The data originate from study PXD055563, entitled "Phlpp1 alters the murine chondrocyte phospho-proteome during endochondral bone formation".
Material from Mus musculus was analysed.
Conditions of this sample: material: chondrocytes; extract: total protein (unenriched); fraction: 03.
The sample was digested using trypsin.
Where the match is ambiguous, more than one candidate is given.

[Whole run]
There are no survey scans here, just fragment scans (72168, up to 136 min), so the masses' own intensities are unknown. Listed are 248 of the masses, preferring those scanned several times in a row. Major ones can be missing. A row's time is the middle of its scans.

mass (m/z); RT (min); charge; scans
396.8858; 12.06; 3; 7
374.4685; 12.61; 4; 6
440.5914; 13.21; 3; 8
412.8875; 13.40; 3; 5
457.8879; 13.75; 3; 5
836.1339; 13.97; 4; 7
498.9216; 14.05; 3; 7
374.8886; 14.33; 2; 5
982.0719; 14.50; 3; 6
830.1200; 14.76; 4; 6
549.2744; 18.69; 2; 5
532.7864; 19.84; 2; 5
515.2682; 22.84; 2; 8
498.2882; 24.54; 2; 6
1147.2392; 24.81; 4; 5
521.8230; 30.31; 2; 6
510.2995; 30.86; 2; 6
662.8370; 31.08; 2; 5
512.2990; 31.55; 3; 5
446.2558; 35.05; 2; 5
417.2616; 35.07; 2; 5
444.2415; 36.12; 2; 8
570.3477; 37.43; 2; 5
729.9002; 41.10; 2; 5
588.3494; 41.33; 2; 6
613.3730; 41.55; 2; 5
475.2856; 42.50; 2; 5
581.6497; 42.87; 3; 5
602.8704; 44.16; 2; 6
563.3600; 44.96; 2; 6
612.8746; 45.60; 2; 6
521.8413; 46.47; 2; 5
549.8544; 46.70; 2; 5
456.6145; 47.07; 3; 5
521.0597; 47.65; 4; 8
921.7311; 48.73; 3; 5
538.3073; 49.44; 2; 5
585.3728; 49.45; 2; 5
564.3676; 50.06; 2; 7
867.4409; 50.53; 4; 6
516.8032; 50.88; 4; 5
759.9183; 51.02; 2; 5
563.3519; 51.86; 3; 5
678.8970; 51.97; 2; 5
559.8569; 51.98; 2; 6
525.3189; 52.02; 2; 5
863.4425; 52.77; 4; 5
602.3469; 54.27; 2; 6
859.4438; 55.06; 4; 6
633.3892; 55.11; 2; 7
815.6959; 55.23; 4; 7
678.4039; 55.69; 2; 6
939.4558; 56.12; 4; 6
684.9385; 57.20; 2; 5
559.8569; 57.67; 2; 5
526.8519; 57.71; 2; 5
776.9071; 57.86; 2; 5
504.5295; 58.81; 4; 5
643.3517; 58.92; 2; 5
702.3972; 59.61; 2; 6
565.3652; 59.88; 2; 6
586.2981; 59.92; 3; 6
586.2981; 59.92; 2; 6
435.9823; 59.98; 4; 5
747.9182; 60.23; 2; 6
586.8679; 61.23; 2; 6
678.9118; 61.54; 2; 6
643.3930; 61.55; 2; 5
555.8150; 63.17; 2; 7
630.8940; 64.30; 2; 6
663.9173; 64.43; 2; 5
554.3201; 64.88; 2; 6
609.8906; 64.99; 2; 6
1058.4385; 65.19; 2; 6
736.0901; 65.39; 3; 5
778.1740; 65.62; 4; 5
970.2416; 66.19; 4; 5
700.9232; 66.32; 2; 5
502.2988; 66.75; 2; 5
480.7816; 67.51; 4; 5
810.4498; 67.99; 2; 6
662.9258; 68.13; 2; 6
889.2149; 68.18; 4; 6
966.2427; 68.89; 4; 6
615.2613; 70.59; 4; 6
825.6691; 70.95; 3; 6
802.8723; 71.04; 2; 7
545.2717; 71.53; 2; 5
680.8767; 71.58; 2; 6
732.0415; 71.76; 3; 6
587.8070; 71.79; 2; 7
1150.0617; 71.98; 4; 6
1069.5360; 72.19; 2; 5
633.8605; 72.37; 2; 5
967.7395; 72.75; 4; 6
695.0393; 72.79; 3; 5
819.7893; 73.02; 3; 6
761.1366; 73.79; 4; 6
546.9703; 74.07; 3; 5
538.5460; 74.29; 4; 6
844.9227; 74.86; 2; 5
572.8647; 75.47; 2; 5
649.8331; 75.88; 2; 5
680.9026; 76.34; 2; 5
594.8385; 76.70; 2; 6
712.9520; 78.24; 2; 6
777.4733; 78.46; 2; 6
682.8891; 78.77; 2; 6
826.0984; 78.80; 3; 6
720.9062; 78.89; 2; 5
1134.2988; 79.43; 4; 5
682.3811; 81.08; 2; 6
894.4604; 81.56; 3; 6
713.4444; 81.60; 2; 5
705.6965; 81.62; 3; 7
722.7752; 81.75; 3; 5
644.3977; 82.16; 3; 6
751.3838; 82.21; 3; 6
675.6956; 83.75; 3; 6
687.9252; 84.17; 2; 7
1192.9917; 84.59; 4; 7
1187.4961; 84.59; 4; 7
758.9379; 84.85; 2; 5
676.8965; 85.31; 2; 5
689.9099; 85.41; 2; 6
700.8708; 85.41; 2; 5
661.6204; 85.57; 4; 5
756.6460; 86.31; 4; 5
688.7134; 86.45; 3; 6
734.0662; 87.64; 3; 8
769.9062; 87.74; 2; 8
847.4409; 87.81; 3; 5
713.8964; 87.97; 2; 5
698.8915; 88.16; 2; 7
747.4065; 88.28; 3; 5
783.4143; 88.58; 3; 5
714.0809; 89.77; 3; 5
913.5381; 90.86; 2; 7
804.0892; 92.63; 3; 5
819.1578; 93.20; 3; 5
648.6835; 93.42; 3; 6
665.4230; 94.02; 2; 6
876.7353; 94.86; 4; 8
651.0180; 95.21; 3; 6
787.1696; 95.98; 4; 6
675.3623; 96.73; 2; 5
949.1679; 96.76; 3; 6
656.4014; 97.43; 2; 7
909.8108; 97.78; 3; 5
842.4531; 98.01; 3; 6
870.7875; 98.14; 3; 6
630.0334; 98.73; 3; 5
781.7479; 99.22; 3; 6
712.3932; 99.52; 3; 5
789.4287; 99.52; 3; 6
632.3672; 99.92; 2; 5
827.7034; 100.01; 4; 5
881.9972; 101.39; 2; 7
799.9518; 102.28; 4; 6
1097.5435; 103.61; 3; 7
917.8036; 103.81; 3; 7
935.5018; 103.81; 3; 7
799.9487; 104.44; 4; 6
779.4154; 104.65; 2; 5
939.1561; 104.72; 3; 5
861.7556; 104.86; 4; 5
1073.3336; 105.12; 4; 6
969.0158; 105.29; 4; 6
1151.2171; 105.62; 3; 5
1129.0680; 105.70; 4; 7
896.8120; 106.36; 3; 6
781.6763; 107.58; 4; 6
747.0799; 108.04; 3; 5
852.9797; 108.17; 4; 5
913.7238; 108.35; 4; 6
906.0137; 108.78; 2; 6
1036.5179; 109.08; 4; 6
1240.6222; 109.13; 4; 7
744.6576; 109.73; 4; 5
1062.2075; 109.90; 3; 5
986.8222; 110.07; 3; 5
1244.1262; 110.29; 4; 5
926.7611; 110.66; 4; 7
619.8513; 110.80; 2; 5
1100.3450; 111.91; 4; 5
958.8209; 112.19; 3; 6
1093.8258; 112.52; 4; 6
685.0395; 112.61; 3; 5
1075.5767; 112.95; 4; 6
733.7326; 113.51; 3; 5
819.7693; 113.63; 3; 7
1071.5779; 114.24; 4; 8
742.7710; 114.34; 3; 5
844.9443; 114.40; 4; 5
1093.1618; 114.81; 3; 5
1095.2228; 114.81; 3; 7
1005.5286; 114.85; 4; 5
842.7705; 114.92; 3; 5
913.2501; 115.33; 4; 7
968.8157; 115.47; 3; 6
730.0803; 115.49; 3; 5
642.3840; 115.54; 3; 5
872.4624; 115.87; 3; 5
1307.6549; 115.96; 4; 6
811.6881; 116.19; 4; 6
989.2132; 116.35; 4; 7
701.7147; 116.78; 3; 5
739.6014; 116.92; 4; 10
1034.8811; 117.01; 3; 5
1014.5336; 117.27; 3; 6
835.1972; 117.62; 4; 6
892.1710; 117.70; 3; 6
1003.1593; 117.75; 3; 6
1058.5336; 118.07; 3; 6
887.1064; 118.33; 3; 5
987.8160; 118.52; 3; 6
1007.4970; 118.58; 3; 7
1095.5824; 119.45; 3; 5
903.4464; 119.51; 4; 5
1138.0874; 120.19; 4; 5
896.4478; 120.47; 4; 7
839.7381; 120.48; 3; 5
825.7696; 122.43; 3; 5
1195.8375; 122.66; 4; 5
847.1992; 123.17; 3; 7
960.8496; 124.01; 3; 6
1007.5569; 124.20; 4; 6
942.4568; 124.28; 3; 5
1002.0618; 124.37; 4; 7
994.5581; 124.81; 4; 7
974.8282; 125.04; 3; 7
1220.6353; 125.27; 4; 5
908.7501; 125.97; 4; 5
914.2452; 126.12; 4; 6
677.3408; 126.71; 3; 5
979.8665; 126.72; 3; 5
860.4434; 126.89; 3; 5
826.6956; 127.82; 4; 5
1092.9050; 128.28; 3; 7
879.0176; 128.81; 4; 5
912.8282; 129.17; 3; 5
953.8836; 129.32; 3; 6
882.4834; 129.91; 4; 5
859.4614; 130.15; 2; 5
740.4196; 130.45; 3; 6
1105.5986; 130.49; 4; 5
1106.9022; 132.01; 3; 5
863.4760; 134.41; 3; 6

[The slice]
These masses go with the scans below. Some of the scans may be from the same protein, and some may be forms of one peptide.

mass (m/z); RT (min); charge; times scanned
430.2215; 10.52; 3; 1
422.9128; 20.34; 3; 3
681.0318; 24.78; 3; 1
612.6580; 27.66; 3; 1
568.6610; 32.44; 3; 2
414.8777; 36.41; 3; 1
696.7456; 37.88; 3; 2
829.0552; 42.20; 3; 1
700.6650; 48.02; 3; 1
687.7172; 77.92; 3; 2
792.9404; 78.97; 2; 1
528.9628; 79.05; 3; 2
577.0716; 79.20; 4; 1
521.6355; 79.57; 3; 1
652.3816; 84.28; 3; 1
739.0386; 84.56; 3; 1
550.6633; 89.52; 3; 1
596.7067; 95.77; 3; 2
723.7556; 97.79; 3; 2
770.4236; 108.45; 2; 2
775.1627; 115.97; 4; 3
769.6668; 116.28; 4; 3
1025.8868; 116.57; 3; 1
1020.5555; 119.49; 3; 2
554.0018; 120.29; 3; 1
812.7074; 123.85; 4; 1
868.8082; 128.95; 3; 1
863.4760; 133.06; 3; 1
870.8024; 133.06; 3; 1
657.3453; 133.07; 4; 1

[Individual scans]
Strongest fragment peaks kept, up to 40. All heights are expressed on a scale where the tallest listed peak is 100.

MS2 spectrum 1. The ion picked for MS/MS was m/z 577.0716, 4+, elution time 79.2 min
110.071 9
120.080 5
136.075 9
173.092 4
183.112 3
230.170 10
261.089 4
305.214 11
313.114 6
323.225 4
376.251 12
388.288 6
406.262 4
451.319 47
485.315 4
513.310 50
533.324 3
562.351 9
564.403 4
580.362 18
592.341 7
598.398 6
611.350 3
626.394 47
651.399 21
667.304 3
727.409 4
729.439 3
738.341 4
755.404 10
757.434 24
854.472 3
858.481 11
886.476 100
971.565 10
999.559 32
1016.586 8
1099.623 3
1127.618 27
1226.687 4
Best hit: (tmtpro)-AHLMEIQVNGGTVAEK(tmtpro)
Estimated probability: 90%
Protein: Large ribosomal subunit protein uL3 (Rpl3, P27659)
Matched peaks: y1 at 451.319, y2 at 580.362, y3 at 651.399, b1 at 376.251, b2 at 513.310, b3 at 626.394, b4 at 757.434, b5 at 886.476, b6 at 999.559, b7 at 1127.618, b8 at 1226.687, y2-H2O at 562.351, a2 at 485.315, a3 at 598.398, a4 at 729.439, a5 at 858.481, a6 at 971.565, a7 at 1099.623, internal ME at 261.089, immonium H at 110.071, intact tag at 305.214

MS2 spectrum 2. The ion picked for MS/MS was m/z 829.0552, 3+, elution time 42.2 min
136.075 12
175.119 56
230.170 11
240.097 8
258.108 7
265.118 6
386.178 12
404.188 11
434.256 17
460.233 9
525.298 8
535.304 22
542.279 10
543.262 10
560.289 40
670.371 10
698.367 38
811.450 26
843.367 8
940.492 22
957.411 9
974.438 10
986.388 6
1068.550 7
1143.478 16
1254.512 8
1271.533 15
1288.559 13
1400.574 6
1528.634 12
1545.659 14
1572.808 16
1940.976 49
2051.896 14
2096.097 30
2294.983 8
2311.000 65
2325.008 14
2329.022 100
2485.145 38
Best hit: (tmtpro)-ETYIEQEQGENANDRNDR
Estimated probability: 99%
Protein: Exosome complex exonuclease RRP44 (Dis3, Q9CSH3)
Matched peaks: y1 at 175.119, y3 at 404.188, y4 at 560.289, y8 at 974.438, y11 at 1288.559, y13 at 1545.659, y17 at 2051.896, b1 at 434.256, b2 at 535.304, b3 at 698.367, b4 at 811.450, b5 at 940.492, b6 at 1068.550, y3-H2O at 386.178, y4-H2O at 542.279, y4-NH3 at 543.262, y7-NH3 at 843.367, y8-NH3 at 957.411, y10-NH3 at 1143.478, y11-NH3 at 1271.533, y12-NH3 at 1400.574, y13-NH3 at 1528.634, a3 at 670.371, precursor at 2485.145, internal EQ-H2O at 240.097, internal EQ at 258.108, internal TY at 265.118, immonium Y at 136.075

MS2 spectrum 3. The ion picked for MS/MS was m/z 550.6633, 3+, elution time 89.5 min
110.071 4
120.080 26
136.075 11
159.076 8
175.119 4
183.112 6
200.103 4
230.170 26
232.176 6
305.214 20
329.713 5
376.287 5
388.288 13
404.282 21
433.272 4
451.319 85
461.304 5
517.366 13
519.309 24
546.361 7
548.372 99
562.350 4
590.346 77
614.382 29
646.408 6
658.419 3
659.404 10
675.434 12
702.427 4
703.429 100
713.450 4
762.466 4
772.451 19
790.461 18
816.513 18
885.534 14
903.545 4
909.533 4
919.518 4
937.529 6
Best hit: (tmtpro)-VIEGSFVYK(tmtpro)
Estimated probability: 99%
Protein: Rab GDP dissociation inhibitor beta (Gdi2, Q61598)
Matched peaks: y1 at 451.319, y2 at 614.382, y3 at 713.450, b1 at 404.282, b2 at 517.366, b3 at 646.408, b4 at 703.429, b5 at 790.461, b6 at 937.529, b5-H2O at 772.451, b6-H2O at 919.518, a1 at 376.287, a4 at 675.434, a5 at 762.466, a6 at 909.533, immonium F at 120.080, immonium Y at 136.075, intact tag at 305.214

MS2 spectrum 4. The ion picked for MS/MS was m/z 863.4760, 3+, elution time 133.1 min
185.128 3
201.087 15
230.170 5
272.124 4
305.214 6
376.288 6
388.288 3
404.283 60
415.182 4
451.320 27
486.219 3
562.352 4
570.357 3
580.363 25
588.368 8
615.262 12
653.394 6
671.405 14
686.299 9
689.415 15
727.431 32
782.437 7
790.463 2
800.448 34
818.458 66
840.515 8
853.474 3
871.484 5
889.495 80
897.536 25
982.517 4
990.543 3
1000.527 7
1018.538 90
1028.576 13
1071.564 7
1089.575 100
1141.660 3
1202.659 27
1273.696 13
Best hit: (tmtpro)-VPSTEAEALASSLMGLFEK(tmtpro)
Estimated probability: 99%
Protein: Rab GDP dissociation inhibitor beta (Gdi2, Q61598)
Matched peaks: y1 at 451.320, y2 at 580.363, y3 at 727.431, y4 at 840.515, y5 at 897.536, y6 at 1028.576, y7 at 1141.660, b1 at 404.283, b3 at 588.368, b4 at 689.415, b5 at 818.458, b6 at 889.495, b7 at 1018.538, b8 at 1089.575, b9 at 1202.659, b10 at 1273.696, y2-H2O at 562.352, b3-H2O at 570.357, b4-H2O at 671.405, b5-H2O at 800.448, b6-H2O at 871.484, b7-H2O at 1000.527, b8-H2O at 1071.564, a1 at 376.288, a5 at 790.463, a7 at 990.543, internal AL at 185.128, internal EA at 201.087, internal AEA at 272.124, internal PSTE at 415.182, internal PSTEA at 486.219, internal PSTEAE at 615.262, intact tag at 305.214

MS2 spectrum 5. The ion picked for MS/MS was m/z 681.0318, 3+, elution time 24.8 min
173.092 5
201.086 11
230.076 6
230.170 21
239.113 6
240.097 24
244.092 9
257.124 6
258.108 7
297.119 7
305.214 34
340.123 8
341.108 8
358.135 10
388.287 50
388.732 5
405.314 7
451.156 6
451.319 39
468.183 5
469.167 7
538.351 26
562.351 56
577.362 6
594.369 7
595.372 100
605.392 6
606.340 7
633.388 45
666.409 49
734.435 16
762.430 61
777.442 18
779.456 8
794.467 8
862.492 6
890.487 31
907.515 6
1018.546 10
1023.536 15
Best hit: K(tmtpro)EAEQQGGDQAGSK(tmtpro)
Estimated probability: 99%
Protein: Solute carrier family 38 member 10 (Slc38a10, Q5I012)
Matched peaks: y1 at 451.319, y2 at 538.351, y3 at 595.372, y4 at 666.409, y5 at 794.467, y8 at 1023.536, b2 at 562.351, b3 at 633.388, b4 at 762.430, b5 at 890.487, b6 at 1018.546, y3-H2O at 577.362, y5-NH3 at 777.442, y5-H2O^2 at 388.732, a1 at 405.314, a3 at 605.392, a4 at 734.435, a5 at 862.492, internal EA-CO at 173.092, internal EA at 201.086, internal GGD at 230.076, internal EQ-H2O at 240.097, internal DQ at 244.092, internal QQ at 257.124, internal EQ at 258.108, internal QGGD at 358.135, intact tag at 305.214

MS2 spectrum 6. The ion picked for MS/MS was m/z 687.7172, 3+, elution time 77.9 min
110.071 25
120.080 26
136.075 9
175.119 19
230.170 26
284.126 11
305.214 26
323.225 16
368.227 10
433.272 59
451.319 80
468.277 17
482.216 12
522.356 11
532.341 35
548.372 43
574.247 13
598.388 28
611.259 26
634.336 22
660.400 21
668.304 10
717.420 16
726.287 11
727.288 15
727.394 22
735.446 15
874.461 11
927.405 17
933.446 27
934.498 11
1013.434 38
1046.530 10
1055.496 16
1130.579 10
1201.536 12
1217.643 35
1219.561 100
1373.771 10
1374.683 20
Best hit: (tmtpro)-YTGTFAGQPVHFK(tmtpro)
Estimated probability: 99%
Protein: DNA topoisomerase 3-beta-1 (Top3b, Q9Z321)
Matched peaks: y1 at 451.319, y2 at 598.388, y3 at 735.446, y3^2 at 368.227, b1 at 468.277, b4 at 727.394, b5 at 874.461, b8 at 1130.579, immonium H at 110.071, immonium F at 120.080, immonium Y at 136.075, intact tag at 305.214
Likely interfering peptide: (tmtpro)-QVQGSEISSIDEFC(cam)R/3 at m/z 687.01, with y1 at 175.119, y3 at 482.216, b2 at 532.341, y4 at 611.259, b3 at 660.400, b4 at 717.420, y5 at 726.287, y8 at 1013.434

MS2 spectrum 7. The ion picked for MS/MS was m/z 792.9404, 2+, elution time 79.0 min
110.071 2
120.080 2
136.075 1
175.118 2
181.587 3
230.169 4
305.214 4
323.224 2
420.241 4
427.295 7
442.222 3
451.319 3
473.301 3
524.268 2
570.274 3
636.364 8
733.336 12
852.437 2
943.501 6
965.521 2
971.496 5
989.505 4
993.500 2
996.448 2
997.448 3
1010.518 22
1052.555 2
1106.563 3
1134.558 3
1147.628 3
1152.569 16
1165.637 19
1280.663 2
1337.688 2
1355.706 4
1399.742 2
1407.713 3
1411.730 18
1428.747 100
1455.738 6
Best hit: (tmtpro)-DISLSEYK(tmtpro) plus a sodium ion in place of a proton (+21.982 Da), site not determined
Estimated probability: 40%
Protein: Peroxiredoxin-1 (Prdx1, P35700), if the peptide is right
Matched peaks: y1 at 451.319, y4 at 852.437, y5 at 965.521, y6 at 1052.555, y7 at 1165.637, b1 at 420.241, b6 at 971.496, b7 at 1134.558, y7-H2O at 1147.628, a6 at 943.501, a7 at 1106.563, immonium Y at 136.075, intact tag at 305.214

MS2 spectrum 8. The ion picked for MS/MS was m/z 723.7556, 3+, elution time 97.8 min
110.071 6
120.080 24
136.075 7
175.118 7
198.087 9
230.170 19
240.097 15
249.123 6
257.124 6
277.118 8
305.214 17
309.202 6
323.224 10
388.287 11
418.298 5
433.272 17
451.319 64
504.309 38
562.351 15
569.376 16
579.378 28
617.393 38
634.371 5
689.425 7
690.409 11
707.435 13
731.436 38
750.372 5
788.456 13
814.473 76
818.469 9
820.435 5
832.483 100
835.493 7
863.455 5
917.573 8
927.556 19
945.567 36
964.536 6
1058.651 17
Best hit: (tmtpro)-QALNTLLFEQQQK(tmtpro)
Estimated probability: 99%
Protein: Solute carrier family 38 member 10 (Slc38a10, Q5I012)
Matched peaks: y1 at 451.319, y2 at 579.378, y3 at 707.435, y4 at 835.493, y5 at 964.536, b1 at 433.272, b2 at 504.309, b3 at 617.393, b4 at 731.436, b5 at 832.483, b6 at 945.567, b7 at 1058.651, y2-NH3 at 562.351, y3-H2O at 689.425, y3-NH3 at 690.409, y4-NH3 at 818.469, b5-H2O at 814.473, b6-H2O at 927.556, a6 at 917.573, internal FE-CO at 249.123, internal QQ at 257.124, internal FE at 277.118, immonium F at 120.080, intact tag at 305.214

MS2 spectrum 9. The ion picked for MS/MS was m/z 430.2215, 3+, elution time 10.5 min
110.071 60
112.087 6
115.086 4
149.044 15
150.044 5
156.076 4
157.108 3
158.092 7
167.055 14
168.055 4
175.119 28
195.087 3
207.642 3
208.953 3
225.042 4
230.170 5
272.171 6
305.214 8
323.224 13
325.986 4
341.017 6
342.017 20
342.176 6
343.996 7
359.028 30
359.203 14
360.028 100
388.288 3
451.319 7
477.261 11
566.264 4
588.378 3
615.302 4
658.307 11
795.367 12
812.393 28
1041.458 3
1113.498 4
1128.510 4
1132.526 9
Best hit: (tmtpro)-GDHC(cam)RPSR
Estimated probability: 55%
Protein: SAFB-like transcription modulator (Sltm, Q8CH25), if the peptide is right
Matched peaks: y1 at 175.119, y3 at 359.203, y6 at 812.393, b2 at 477.261, y1-H2O at 157.108, y1-NH3 at 158.092, y3-NH3 at 342.176, y5-NH3 at 658.307, y6-NH3 at 795.367, immonium H at 110.071, immonium R-NH3 at 112.087, intact tag at 305.214

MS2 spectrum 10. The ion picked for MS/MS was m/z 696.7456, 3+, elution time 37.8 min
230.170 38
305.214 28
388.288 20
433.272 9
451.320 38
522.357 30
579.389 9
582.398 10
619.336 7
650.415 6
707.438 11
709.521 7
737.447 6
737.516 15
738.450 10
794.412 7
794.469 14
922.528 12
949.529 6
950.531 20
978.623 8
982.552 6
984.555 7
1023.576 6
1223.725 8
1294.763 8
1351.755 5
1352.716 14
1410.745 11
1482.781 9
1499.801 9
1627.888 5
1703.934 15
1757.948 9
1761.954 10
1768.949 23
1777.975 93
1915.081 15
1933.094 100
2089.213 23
Best hit: (tmtpro)-K(tmtpro)GPSSTGASGQAK(tmtpro)
Estimated probability: 99%
Protein: SAFB-like transcription modulator (Sltm, Q8CH25)
Matched peaks: y1 at 451.320, y2 at 522.357, y3 at 650.415, y4 at 707.438, y5 at 794.469, y7 at 922.528, y8 at 1023.576, b1 at 737.516, b4 at 978.623, b7 at 1223.725, b8 at 1294.763, a1 at 709.521, intact tag at 305.214

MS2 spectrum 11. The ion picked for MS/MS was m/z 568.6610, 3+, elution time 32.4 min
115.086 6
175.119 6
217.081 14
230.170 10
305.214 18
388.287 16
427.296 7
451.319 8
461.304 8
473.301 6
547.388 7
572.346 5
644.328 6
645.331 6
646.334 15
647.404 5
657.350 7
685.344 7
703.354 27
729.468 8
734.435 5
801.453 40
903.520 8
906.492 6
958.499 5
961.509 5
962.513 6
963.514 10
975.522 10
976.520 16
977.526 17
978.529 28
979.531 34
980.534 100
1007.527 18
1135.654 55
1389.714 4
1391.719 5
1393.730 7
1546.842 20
Best hit: (tmtpro)-QRPDPNSGPK(tmtpro)
Estimated probability: 60%
Protein: Solute carrier family 38 member 10 (Slc38a10, Q5I012), if the peptide is right
Matched peaks: y1 at 451.319, y6 at 903.520, b4 at 801.453, b2-NH3 at 572.346, intact tag at 305.214

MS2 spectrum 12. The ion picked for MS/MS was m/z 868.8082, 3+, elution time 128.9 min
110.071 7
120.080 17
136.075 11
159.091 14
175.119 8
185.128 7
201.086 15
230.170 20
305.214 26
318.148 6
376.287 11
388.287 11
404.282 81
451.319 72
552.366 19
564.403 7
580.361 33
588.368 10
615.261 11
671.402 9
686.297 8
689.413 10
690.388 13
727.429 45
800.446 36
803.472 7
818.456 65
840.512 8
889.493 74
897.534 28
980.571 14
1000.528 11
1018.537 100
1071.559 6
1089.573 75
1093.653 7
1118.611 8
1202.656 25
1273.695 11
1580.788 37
Compared with scan 4, this peptide measures about 16.00 Da heavier. Recurring here: that scan's b8, b9, b10, y1, y2, y3, y4 and y5.
Best hit: (tmtpro)-VPSTEAEALASSLM(ox)GLFEK(tmtpro)
Estimated probability: 99%
Protein: Rab GDP dissociation inhibitor beta (Gdi2, Q61598)
Matched peaks: y1 at 451.319, y2 at 580.361, y3 at 727.429, y4 at 840.512, y5 at 897.534, b1 at 404.282, b3 at 588.368, b4 at 689.413, b5 at 818.456, b6 at 889.493, b7 at 1018.537, b8 at 1089.573, b9 at 1202.656, b10 at 1273.695, y6-CH4SO at 980.571, y7-CH4SO at 1093.653, b4-H2O at 671.402, b5-H2O at 800.446, b7-H2O at 1000.528, b8-H2O at 1071.559, a1 at 376.287, internal AL at 185.128, internal EA at 201.086, internal LM(ox)G at 318.148, internal PSTEAE at 615.261, immonium F at 120.080, intact tag at 305.214

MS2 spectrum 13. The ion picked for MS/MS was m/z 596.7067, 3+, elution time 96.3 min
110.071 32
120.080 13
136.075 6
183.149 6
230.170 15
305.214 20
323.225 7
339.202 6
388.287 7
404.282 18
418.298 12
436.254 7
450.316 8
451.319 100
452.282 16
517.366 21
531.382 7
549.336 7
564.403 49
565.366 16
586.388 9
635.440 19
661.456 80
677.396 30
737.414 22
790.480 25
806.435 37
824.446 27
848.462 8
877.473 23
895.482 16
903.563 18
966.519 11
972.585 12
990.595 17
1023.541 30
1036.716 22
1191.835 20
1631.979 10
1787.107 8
Best hit: (tmtpro)-VIC(cam)ILSHPIK(tmtpro)
Estimated probability: 99%
Protein: Rab GDP dissociation inhibitor beta (Gdi2, Q61598)
Matched peaks: y1 at 451.319, y2 at 564.403, y3 at 661.456, b1 at 404.282, b2 at 517.366, b3 at 677.396, b4 at 790.480, b5 at 903.563, b6 at 990.595, b6-H2O at 972.585, immonium H at 110.071, intact tag at 305.214
Likely interfering peptide: (tmtpro)-FLGDSAAGMAIK(tmtpro)/3 at m/z 597.01, with b2 at 565.366, y3 at 635.440, b4 at 737.414, b5 at 824.446, b6 at 895.482, b7 at 966.519, b8 at 1023.541

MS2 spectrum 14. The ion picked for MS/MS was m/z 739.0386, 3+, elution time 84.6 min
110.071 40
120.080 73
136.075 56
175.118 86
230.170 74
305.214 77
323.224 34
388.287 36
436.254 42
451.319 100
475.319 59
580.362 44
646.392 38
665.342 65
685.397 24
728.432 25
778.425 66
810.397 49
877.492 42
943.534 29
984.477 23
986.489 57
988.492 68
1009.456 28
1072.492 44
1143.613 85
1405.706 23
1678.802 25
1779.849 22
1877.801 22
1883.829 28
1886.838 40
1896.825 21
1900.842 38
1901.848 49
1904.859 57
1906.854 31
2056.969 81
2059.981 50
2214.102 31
Best hit: (tmtpro)-MTGSEFDFEEMK(tmtpro)R
Estimated probability: 90%
Protein: Rab GDP dissociation inhibitor beta (Gdi2, Q61598)
Matched peaks: y1 at 175.118, y6 at 1143.613, y8 at 1405.706, y11 at 1678.802, y12 at 1779.849, b1 at 436.254, b5 at 810.397, b7 at 1072.492, immonium F at 120.080, intact tag at 305.214

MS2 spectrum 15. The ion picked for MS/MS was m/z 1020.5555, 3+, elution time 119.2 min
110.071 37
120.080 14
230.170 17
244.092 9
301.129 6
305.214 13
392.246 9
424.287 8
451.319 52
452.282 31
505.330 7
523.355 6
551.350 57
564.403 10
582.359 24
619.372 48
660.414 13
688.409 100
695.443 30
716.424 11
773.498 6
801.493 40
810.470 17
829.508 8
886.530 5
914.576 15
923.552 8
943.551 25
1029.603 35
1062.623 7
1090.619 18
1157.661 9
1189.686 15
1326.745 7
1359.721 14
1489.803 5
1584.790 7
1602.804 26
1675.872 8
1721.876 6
Best hit: (tmtpro)-SINPLGGFVHYGEVTNDFIMLK(tmtpro)
Estimated probability: 99%
Protein: Large ribosomal subunit protein uL3 (Rpl3, P27659)
Matched peaks: y1 at 451.319, y2 at 564.403, y3 at 695.443, b1 at 392.246, b2 at 505.330, b3 at 619.372, b4 at 716.424, b5 at 829.508, b6 at 886.530, b7 at 943.551, b8 at 1090.619, b9 at 1189.686, b10 at 1326.745, b11 at 1489.803, b13 at 1675.872, a8 at 1062.623, immonium H at 110.071, immonium F at 120.080, intact tag at 305.214
Likely interfering peptide: (tmtpro)-FVHLLDQSDQDFQEELDLMK(tmtpro)/3 at m/z 1020.19, with b2 at 551.350, y2 at 582.359, b3 at 688.409, b4 at 801.493, y4 at 810.470, b5 at 914.576, y5 at 923.552, b6 at 1029.603, b7 at 1157.661, b9 at 1359.721, b11 at 1602.804

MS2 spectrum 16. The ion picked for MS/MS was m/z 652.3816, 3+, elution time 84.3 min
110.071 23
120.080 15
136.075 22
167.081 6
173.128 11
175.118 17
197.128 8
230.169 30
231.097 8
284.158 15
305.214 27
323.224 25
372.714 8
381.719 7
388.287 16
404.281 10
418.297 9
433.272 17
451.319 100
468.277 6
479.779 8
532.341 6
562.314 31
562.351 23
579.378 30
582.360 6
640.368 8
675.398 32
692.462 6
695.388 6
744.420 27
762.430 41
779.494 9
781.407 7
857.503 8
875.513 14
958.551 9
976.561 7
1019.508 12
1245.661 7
Best hit: (tmtpro)-QELSLTEASLQK(tmtpro)
Estimated probability: 99%
Protein: Unconventional myosin-X (Myo10, F8VQB6)
Matched peaks: y1 at 451.319, y2 at 579.378, y3 at 692.462, y4 at 779.494, b1 at 433.272, b2 at 562.314, b3 at 675.398, b4 at 762.430, b5 at 875.513, b6 at 976.561, y2-NH3 at 562.351, b4-H2O at 744.420, b5-H2O at 857.503, b6-H2O at 958.551, b9-H2O at 1245.661, internal TE at 231.097, intact tag at 305.214

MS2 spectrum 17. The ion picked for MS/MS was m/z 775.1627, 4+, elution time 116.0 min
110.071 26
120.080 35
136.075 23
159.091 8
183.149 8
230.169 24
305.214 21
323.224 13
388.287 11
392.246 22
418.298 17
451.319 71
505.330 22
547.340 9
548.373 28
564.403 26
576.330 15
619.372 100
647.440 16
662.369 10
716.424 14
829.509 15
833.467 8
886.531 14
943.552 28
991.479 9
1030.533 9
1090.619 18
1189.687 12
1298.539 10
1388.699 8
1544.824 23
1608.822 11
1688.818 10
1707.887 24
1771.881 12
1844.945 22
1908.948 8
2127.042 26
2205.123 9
Relative to scan 15, this peptide measures about 37.98 Da heavier. Shared peaks include scan 15's b4, b5, b6, b7, b8, b9, y1 and y2.
Best hit: (tmtpro)-SINPLGGFVHYGEVTNDFIM(ox)LK(tmtpro) + a sodium ion in place of a proton (+21.982 Da) (site open)
Estimated probability: 90%
Protein: Large ribosomal subunit protein uL3 (Rpl3, P27659)
Matched peaks: y1 at 451.319, y2 at 564.403, y11 at 1608.822, y12 at 1771.881, y13 at 1908.948, b1 at 392.246, b2 at 505.330, b3 at 619.372, b4 at 716.424, b5 at 829.509, b6 at 886.531, b7 at 943.552, b8 at 1090.619, b9 at 1189.687, b17 at 2127.042, y3-CH4SO at 647.440, y11-CH4SO at 1544.824, y12-CH4SO at 1707.887, y13-CH4SO at 1844.945, y17-CH4SO at 2205.123, immonium H at 110.071, immonium F at 120.080, immonium Y at 136.075, intact tag at 305.214

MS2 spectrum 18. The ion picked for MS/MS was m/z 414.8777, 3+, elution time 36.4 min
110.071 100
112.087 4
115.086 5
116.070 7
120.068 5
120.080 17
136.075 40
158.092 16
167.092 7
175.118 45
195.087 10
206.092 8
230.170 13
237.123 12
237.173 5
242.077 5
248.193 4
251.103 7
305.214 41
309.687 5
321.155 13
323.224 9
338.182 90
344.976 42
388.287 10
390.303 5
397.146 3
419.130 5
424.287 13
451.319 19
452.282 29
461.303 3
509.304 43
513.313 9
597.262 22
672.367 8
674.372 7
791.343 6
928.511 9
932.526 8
Best hit: (tmtpro)-FGHGSDYR
Estimated probability: 99%
Protein: SAFB-like transcription modulator (Sltm, Q8CH25)
Matched peaks: y1 at 175.118, y2 at 338.182, y5 at 597.262, y7 at 791.343, b1 at 452.282, b2 at 509.304, y1-NH3 at 158.092, y2-NH3 at 321.155, a1 at 424.287, internal GH-CO at 167.092, internal GH at 195.087, internal HGSD at 397.146, immonium H at 110.071, immonium R-NH3 at 112.087, immonium F at 120.080, immonium Y at 136.075, intact tag at 305.214

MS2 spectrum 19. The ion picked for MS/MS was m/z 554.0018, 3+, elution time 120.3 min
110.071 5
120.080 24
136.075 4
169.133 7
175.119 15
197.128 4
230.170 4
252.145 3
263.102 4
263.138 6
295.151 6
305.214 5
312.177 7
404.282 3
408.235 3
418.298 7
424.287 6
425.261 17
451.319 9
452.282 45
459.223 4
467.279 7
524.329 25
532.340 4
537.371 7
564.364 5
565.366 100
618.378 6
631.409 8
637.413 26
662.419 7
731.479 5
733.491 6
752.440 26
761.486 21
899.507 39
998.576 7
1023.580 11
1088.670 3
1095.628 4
Best hit: (tmtpro)-FLPVFDIVIHR
Estimated probability: 99%
Protein: Mediator of RNA polymerase II transcription subunit 23 (Med23, Q80YQ2)
Matched peaks: y1 at 175.119, y2 at 312.177, y3 at 425.261, y4 at 524.329, y5 at 637.413, y6 at 752.440, y7 at 899.507, y8 at 998.576, y9 at 1095.628, b1 at 452.282, b2 at 565.366, b3 at 662.419, b4 at 761.486, b6 at 1023.580, y2-NH3 at 295.151, y3-NH3 at 408.235, a1 at 424.287, a2 at 537.371, a4 at 733.491, internal PV-CO at 169.133, internal PV at 197.128, internal FD at 263.102, internal PVFD at 459.223, immonium H at 110.071, immonium F at 120.080, intact tag at 305.214

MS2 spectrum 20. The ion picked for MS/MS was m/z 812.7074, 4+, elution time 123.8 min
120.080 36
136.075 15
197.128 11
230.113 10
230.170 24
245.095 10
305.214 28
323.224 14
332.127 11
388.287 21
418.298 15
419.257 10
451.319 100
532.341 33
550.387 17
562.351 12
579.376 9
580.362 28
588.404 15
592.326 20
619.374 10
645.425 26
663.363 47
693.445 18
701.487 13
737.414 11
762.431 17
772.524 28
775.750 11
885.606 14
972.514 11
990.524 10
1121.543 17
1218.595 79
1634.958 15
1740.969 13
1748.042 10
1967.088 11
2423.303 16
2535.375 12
Best hit: (tmtpro)-LGLLALINEESHFPQATDSTLLEK(tmtpro)
Estimated probability: 90%
Protein: Unconventional myosin-X (Myo10, F8VQB6)
Matched peaks: y1 at 451.319, y2 at 580.362, y3 at 693.445, b1 at 418.298, b3 at 588.404, b4 at 701.487, b5 at 772.524, b6 at 885.606, b15 at 1967.088, y2-H2O at 562.351, immonium F at 120.080, intact tag at 305.214

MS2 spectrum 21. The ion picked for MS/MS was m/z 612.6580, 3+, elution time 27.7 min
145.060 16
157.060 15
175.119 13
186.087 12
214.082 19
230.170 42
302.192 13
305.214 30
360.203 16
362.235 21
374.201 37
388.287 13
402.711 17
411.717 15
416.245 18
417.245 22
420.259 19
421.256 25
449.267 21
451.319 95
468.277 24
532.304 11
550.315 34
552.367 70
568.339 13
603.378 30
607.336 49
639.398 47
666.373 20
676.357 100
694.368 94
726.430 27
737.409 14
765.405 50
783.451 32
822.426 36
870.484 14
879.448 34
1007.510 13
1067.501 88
Best hit: (tmtpro)-GSTGSAGGSSGSSTK(tmtpro)
Estimated probability: 99%
Protein: SAFB-like transcription modulator (Sltm, Q8CH25)
Matched peaks: y1 at 451.319, y2 at 552.367, y3 at 639.398, y4 at 726.430, y5 at 783.451, y6 at 870.484, b1 at 362.235, b2 at 449.267, b3 at 550.315, b4 at 607.336, b5 at 694.368, b6 at 765.405, b7 at 822.426, b8 at 879.448, b3-H2O at 532.304, b5-H2O at 676.357, a5 at 666.373, a6 at 737.409, internal GS at 145.060, internal AGG at 186.087, intact tag at 305.214

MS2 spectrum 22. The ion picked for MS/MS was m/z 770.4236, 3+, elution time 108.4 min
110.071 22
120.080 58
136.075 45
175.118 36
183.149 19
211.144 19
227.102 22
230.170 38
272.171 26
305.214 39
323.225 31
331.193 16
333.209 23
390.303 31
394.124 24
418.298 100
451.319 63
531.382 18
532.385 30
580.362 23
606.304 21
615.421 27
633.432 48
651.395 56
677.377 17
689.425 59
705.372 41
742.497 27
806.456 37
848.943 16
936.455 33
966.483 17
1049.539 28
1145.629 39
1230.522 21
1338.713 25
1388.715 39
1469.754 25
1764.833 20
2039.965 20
Best hit: (tmtpro)-RIDMVPELLSSNLC(cam)SLR with an M+2 precursor
Estimated probability: 90%
Protein: Exosome complex exonuclease RRP44 (Dis3, Q9CSH3)
Matched peaks: y1 at 175.118, y8 at 936.455, y9 at 1049.539, y12 at 1388.715, b3 at 689.425, b7 at 1145.629, intact tag at 305.214

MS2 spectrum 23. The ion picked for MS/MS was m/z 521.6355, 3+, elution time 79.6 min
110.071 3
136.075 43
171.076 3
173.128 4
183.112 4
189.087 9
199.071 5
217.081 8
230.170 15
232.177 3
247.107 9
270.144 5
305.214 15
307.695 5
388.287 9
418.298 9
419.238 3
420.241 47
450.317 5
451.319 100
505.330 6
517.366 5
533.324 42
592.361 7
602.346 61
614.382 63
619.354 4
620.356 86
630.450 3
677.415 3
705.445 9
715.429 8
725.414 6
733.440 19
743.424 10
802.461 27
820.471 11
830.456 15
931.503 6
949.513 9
Best hit: (tmtpro)-DISLSEYK(tmtpro)
Estimated probability: 99%
Protein: Peroxiredoxin-1 (Prdx1, P35700)
Matched peaks: y1 at 451.319, y2 at 614.382, y2^2 at 307.695, y3 at 743.424, y4 at 830.456, b1 at 420.241, b2 at 533.324, b3 at 620.356, b4 at 733.440, b5 at 820.471, b6 at 949.513, y3-H2O at 725.414, b3-H2O at 602.346, b4-H2O at 715.429, b5-H2O at 802.461, b6-H2O at 931.503, a2 at 505.330, a3 at 592.361, a4 at 705.445, internal SE-CO at 189.087, internal SE-H2O at 199.071, internal SE at 217.081, immonium Y at 136.075, intact tag at 305.214

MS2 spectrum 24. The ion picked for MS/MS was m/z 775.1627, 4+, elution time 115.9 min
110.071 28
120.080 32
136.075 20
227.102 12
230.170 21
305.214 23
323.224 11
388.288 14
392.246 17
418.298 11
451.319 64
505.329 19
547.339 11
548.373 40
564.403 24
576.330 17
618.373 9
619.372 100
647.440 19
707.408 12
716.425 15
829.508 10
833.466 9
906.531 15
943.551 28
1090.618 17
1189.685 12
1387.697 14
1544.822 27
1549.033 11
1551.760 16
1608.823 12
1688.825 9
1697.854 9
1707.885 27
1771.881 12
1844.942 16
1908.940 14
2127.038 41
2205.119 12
Same precursor as scan 17 and at about the same time. Recurring here: scan 17's b8, b9, b17, y1, y2, y11, y12 and y13.
Best hit: (tmtpro)-SINPLGGFVHYGEVTNDFIM(ox)LK(tmtpro) with a sodium ion in place of a proton (+21.982 Da) (unlocalised)
Estimated probability: 90%
Protein: Large ribosomal subunit protein uL3 (Rpl3, P27659)
Matched peaks: y1 at 451.319, y2 at 564.403, y11 at 1608.823, y12 at 1771.881, y13 at 1908.940, b1 at 392.246, b2 at 505.329, b3 at 619.372, b4 at 716.425, b5 at 829.508, b7 at 943.551, b8 at 1090.618, b9 at 1189.685, b13 at 1697.854, b17 at 2127.038, y3-CH4SO at 647.440, y11-CH4SO at 1544.822, y12-CH4SO at 1707.885, y13-CH4SO at 1844.942, y17-CH4SO at 2205.119, immonium H at 110.071, immonium F at 120.080, immonium Y at 136.075, intact tag at 305.214

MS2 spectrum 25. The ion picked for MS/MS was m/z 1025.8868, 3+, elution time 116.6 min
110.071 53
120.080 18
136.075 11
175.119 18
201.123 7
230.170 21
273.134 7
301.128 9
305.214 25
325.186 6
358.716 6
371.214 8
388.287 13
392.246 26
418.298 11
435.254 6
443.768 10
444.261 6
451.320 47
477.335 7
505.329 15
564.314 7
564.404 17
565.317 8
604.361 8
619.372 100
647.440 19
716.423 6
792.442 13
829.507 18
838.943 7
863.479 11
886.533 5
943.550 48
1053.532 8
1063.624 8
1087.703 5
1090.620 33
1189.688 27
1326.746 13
Against scan 15, this peptide measures about 15.99 Da heavier. The peaks in common include scan 15's b5, b6, b7, b8, b9, b10, y1 and y2.
Best hit: (tmtpro)-SINPLGGFVHYGEVTNDFIM(ox)LK(tmtpro)
Estimated probability: 99%
Protein: Large ribosomal subunit protein uL3 (Rpl3, P27659)
Matched peaks: y1 at 451.320, y2 at 564.404, b1 at 392.246, b2 at 505.329, b3 at 619.372, b4 at 716.423, b5 at 829.507, b6 at 886.533, b7 at 943.550, b8 at 1090.620, b9 at 1189.688, b10 at 1326.746, y3-CH4SO at 647.440, a2 at 477.335, internal VT at 201.123, internal HY-CO at 273.134, internal HY at 301.128, internal INP at 325.186, immonium H at 110.071, immonium F at 120.080, immonium Y at 136.075, intact tag at 305.214

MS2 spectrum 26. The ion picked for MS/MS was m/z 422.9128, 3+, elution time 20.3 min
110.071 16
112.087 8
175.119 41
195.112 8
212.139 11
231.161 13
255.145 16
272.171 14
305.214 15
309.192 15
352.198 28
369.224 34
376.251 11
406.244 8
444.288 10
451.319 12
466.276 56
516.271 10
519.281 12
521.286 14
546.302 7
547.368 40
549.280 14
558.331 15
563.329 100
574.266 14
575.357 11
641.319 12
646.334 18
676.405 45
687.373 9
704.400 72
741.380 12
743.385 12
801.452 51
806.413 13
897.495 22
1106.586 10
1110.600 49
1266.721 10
Best hit: (tmtpro)-RNEPPPPR
Estimated probability: 99%
Protein: SAFB-like transcription modulator (Sltm, Q8CH25)
Matched peaks: y1 at 175.119, y2 at 272.171, y3 at 369.224, y4 at 466.276, y5 at 563.329, y7 at 806.413, b1^2 at 231.161, b2 at 575.357, b3 at 704.400, b4 at 801.452, y2-NH3 at 255.145, y3-NH3 at 352.198, y5-NH3 at 546.302, b2-NH3 at 558.331, b3-NH3 at 687.373, a2 at 547.368, a3 at 676.405, precursor at 1266.721, internal PP at 195.112, immonium R-NH3 at 112.087, intact tag at 305.214

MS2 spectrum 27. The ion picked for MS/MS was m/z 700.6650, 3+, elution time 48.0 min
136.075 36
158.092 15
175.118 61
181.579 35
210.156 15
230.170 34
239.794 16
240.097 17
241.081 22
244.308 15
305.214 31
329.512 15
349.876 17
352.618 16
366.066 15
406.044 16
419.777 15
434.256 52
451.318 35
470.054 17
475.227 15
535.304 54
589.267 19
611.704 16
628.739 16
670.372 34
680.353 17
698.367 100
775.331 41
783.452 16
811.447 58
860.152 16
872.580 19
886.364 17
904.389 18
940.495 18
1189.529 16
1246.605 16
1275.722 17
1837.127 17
Relative to scan 2, this peptide measures about 385.17 Da lighter. The peaks in common include that scan's b1, b2, b3, b4, b5 and y1. Shifted by that mass: that scan's y8 to 589.267 (y5 here).
Best hit: (tmtpro)-ETYIEQEQGENANDR
Estimated probability: 99%
Protein: Exosome complex exonuclease RRP44 (Dis3, Q9CSH3)
Matched peaks: y1 at 175.118, y4 at 475.227, y5 at 589.267, y7 at 775.331, b1 at 434.256, b2 at 535.304, b3 at 698.367, b4 at 811.447, b5 at 940.495, y1-NH3 at 158.092, y8-NH3 at 886.364, b3-H2O at 680.353, a3 at 670.372, a4 at 783.452, immonium Y at 136.075, intact tag at 305.214

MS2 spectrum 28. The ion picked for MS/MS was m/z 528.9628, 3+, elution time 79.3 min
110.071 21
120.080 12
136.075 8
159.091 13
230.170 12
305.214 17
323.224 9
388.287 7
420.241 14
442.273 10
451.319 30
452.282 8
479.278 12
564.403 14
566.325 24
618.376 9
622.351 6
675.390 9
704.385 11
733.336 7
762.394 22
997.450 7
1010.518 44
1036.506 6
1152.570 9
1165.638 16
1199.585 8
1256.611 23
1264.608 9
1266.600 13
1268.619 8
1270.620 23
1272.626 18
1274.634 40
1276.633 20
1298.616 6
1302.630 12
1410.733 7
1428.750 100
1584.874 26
Best hit: none found

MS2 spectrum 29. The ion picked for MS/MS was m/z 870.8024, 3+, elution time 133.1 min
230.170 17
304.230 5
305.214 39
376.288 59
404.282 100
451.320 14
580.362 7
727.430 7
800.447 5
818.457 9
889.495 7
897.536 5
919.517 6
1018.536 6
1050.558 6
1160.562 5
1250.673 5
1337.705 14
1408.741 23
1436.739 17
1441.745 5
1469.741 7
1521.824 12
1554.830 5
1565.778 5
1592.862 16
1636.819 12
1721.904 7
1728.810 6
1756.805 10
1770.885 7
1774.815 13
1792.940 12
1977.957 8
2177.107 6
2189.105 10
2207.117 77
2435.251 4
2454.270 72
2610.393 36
Best hit: unassigned

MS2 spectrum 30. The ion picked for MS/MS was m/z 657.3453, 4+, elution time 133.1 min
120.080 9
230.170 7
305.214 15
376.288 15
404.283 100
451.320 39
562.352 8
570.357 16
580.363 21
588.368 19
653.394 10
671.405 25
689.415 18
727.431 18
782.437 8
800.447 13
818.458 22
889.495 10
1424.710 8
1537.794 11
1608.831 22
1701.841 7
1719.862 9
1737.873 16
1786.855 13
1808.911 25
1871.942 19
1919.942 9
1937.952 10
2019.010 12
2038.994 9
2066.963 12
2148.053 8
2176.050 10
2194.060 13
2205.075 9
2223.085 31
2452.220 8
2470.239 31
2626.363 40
Best hit: unassigned

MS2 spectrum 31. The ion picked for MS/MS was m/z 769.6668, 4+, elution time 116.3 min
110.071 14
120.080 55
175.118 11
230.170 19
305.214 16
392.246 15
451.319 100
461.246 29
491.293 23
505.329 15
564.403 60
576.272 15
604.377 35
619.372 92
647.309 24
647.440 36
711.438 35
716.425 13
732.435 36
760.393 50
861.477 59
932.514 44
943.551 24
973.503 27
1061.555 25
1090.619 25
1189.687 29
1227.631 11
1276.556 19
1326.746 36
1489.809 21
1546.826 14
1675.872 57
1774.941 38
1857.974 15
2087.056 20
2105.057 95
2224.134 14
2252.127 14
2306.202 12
The same neutral mass as scan 25, in a different charge state and at about the same time. Recurring here: that scan's b3, b4, b7, b8, b9, b10, y1 and y2.
Best hit: (tmtpro)-SINPLGGFVHYGEVTNDFIM(ox)LK(tmtpro)
Estimated probability: 99%
Protein: Large ribosomal subunit protein uL3 (Rpl3, P27659)
Matched peaks: y1 at 451.319, y2 at 564.403, y3 at 711.438, b1 at 392.246, b2 at 505.329, b3 at 619.372, b4 at 716.425, b7 at 943.551, b8 at 1090.619, b9 at 1189.687, b10 at 1326.746, b11 at 1489.809, b12 at 1546.826, b13 at 1675.872, b14 at 1774.941, b17 at 2105.057, b18 at 2252.127, y3-CH4SO at 647.440, b15-H2O at 1857.974, b17-H2O at 2087.056, a18 at 2224.134, immonium H at 110.071, immonium F at 120.080, intact tag at 305.214

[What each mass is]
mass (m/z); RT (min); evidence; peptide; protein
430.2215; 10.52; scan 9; (tmtpro)-GDHC(cam)RPSR (uncertain); Sltm, if the peptide is right
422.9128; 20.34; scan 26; (tmtpro)-RNEPPPPR; Sltm
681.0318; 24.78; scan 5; K(tmtpro)EAEQQGGDQAGSK(tmtpro); Slc38a10
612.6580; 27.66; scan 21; (tmtpro)-GSTGSAGGSSGSSTK(tmtpro); Sltm
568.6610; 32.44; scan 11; (tmtpro)-QRPDPNSGPK(tmtpro) (uncertain); Slc38a10, if the peptide is right
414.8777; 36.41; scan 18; (tmtpro)-FGHGSDYR; Sltm
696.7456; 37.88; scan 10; (tmtpro)-K(tmtpro)GPSSTGASGQAK(tmtpro); Sltm
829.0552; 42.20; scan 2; (tmtpro)-ETYIEQEQGENANDRNDR; Dis3
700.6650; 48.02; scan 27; (tmtpro)-ETYIEQEQGENANDR; Dis3
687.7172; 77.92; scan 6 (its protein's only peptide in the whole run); (tmtpro)-YTGTFAGQPVHFK(tmtpro); Top3b (rests on one peptide)
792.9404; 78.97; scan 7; (tmtpro)-DISLSEYK(tmtpro), carrying a sodium ion in place of a proton (+21.982 Da) at an undetermined site (only a guess); Prdx1, if the peptide is right
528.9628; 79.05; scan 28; unknown; -
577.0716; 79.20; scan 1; (tmtpro)-AHLMEIQVNGGTVAEK(tmtpro); Rpl3
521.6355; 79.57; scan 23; (tmtpro)-DISLSEYK(tmtpro); Prdx1
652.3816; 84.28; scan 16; (tmtpro)-QELSLTEASLQK(tmtpro); Myo10
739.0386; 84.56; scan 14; (tmtpro)-MTGSEFDFEEMK(tmtpro)R; Gdi2
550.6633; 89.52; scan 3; (tmtpro)-VIEGSFVYK(tmtpro); Gdi2
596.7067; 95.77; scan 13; (tmtpro)-VIC(cam)ILSHPIK(tmtpro); Gdi2
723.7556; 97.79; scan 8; (tmtpro)-QALNTLLFEQQQK(tmtpro); Slc38a10
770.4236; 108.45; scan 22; (tmtpro)-RIDMVPELLSSNLC(cam)SLR with an M+2 precursor; Dis3
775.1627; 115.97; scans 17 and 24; (tmtpro)-SINPLGGFVHYGEVTNDFIM(ox)LK(tmtpro) + a sodium ion in place of a proton (+21.982 Da) (site open); Rpl3
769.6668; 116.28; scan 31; (tmtpro)-SINPLGGFVHYGEVTNDFIM(ox)LK(tmtpro); Rpl3
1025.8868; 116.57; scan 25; (tmtpro)-SINPLGGFVHYGEVTNDFIM(ox)LK(tmtpro); Rpl3
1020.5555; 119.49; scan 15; (tmtpro)-SINPLGGFVHYGEVTNDFIMLK(tmtpro); Rpl3
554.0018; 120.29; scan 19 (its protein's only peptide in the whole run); (tmtpro)-FLPVFDIVIHR; Med23 (rests on one peptide)
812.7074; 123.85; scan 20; (tmtpro)-LGLLALINEESHFPQATDSTLLEK(tmtpro); Myo10
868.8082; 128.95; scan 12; (tmtpro)-VPSTEAEALASSLM(ox)GLFEK(tmtpro); Gdi2
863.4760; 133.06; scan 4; (tmtpro)-VPSTEAEALASSLMGLFEK(tmtpro); Gdi2
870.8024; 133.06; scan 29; unknown; -
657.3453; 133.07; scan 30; unknown; -

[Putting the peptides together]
- Scans 1, 15, 17, 24, 25 and 31: 2 peptides of Large ribosomal subunit protein uL3 (Rpl3, P27659). These scans cover residues 178-193 and 313-334 of its 403 residues.
- Scans 2, 22 and 27: 3 peptides of Exosome complex exonuclease RRP44 (Dis3, Q9CSH3). These scans cover residues 130-147 and 536-552 of its 958 residues.
- Scans 3, 4, 12, 13 and 14: 4 peptides of Rab GDP dissociation inhibitor beta (Gdi2, Q61598). These scans cover residues 104-112, 119-137, 300-309 and 424-436 of its 445 residues.
- Scans 5 and 8: 2 peptides of Solute carrier family 38 member 10 (Slc38a10, Q5I012). These scans cover residues 294-306 and 662-675 of its 1090 residues. Scan 11 may belong here too.
- Scans 10, 18, 21 and 26: 4 peptides of SAFB-like transcription modulator (Sltm, Q8CH25). These scans cover residues 340-352, 370-384, 754-761 and 825-832 of its 1031 residues. Scan 9 may belong here too.
- Scans 16 and 20: 2 peptides of Unconventional myosin-X (Myo10, F8VQB6). These scans cover residues 500-523 and 906-917 of its 2062 residues.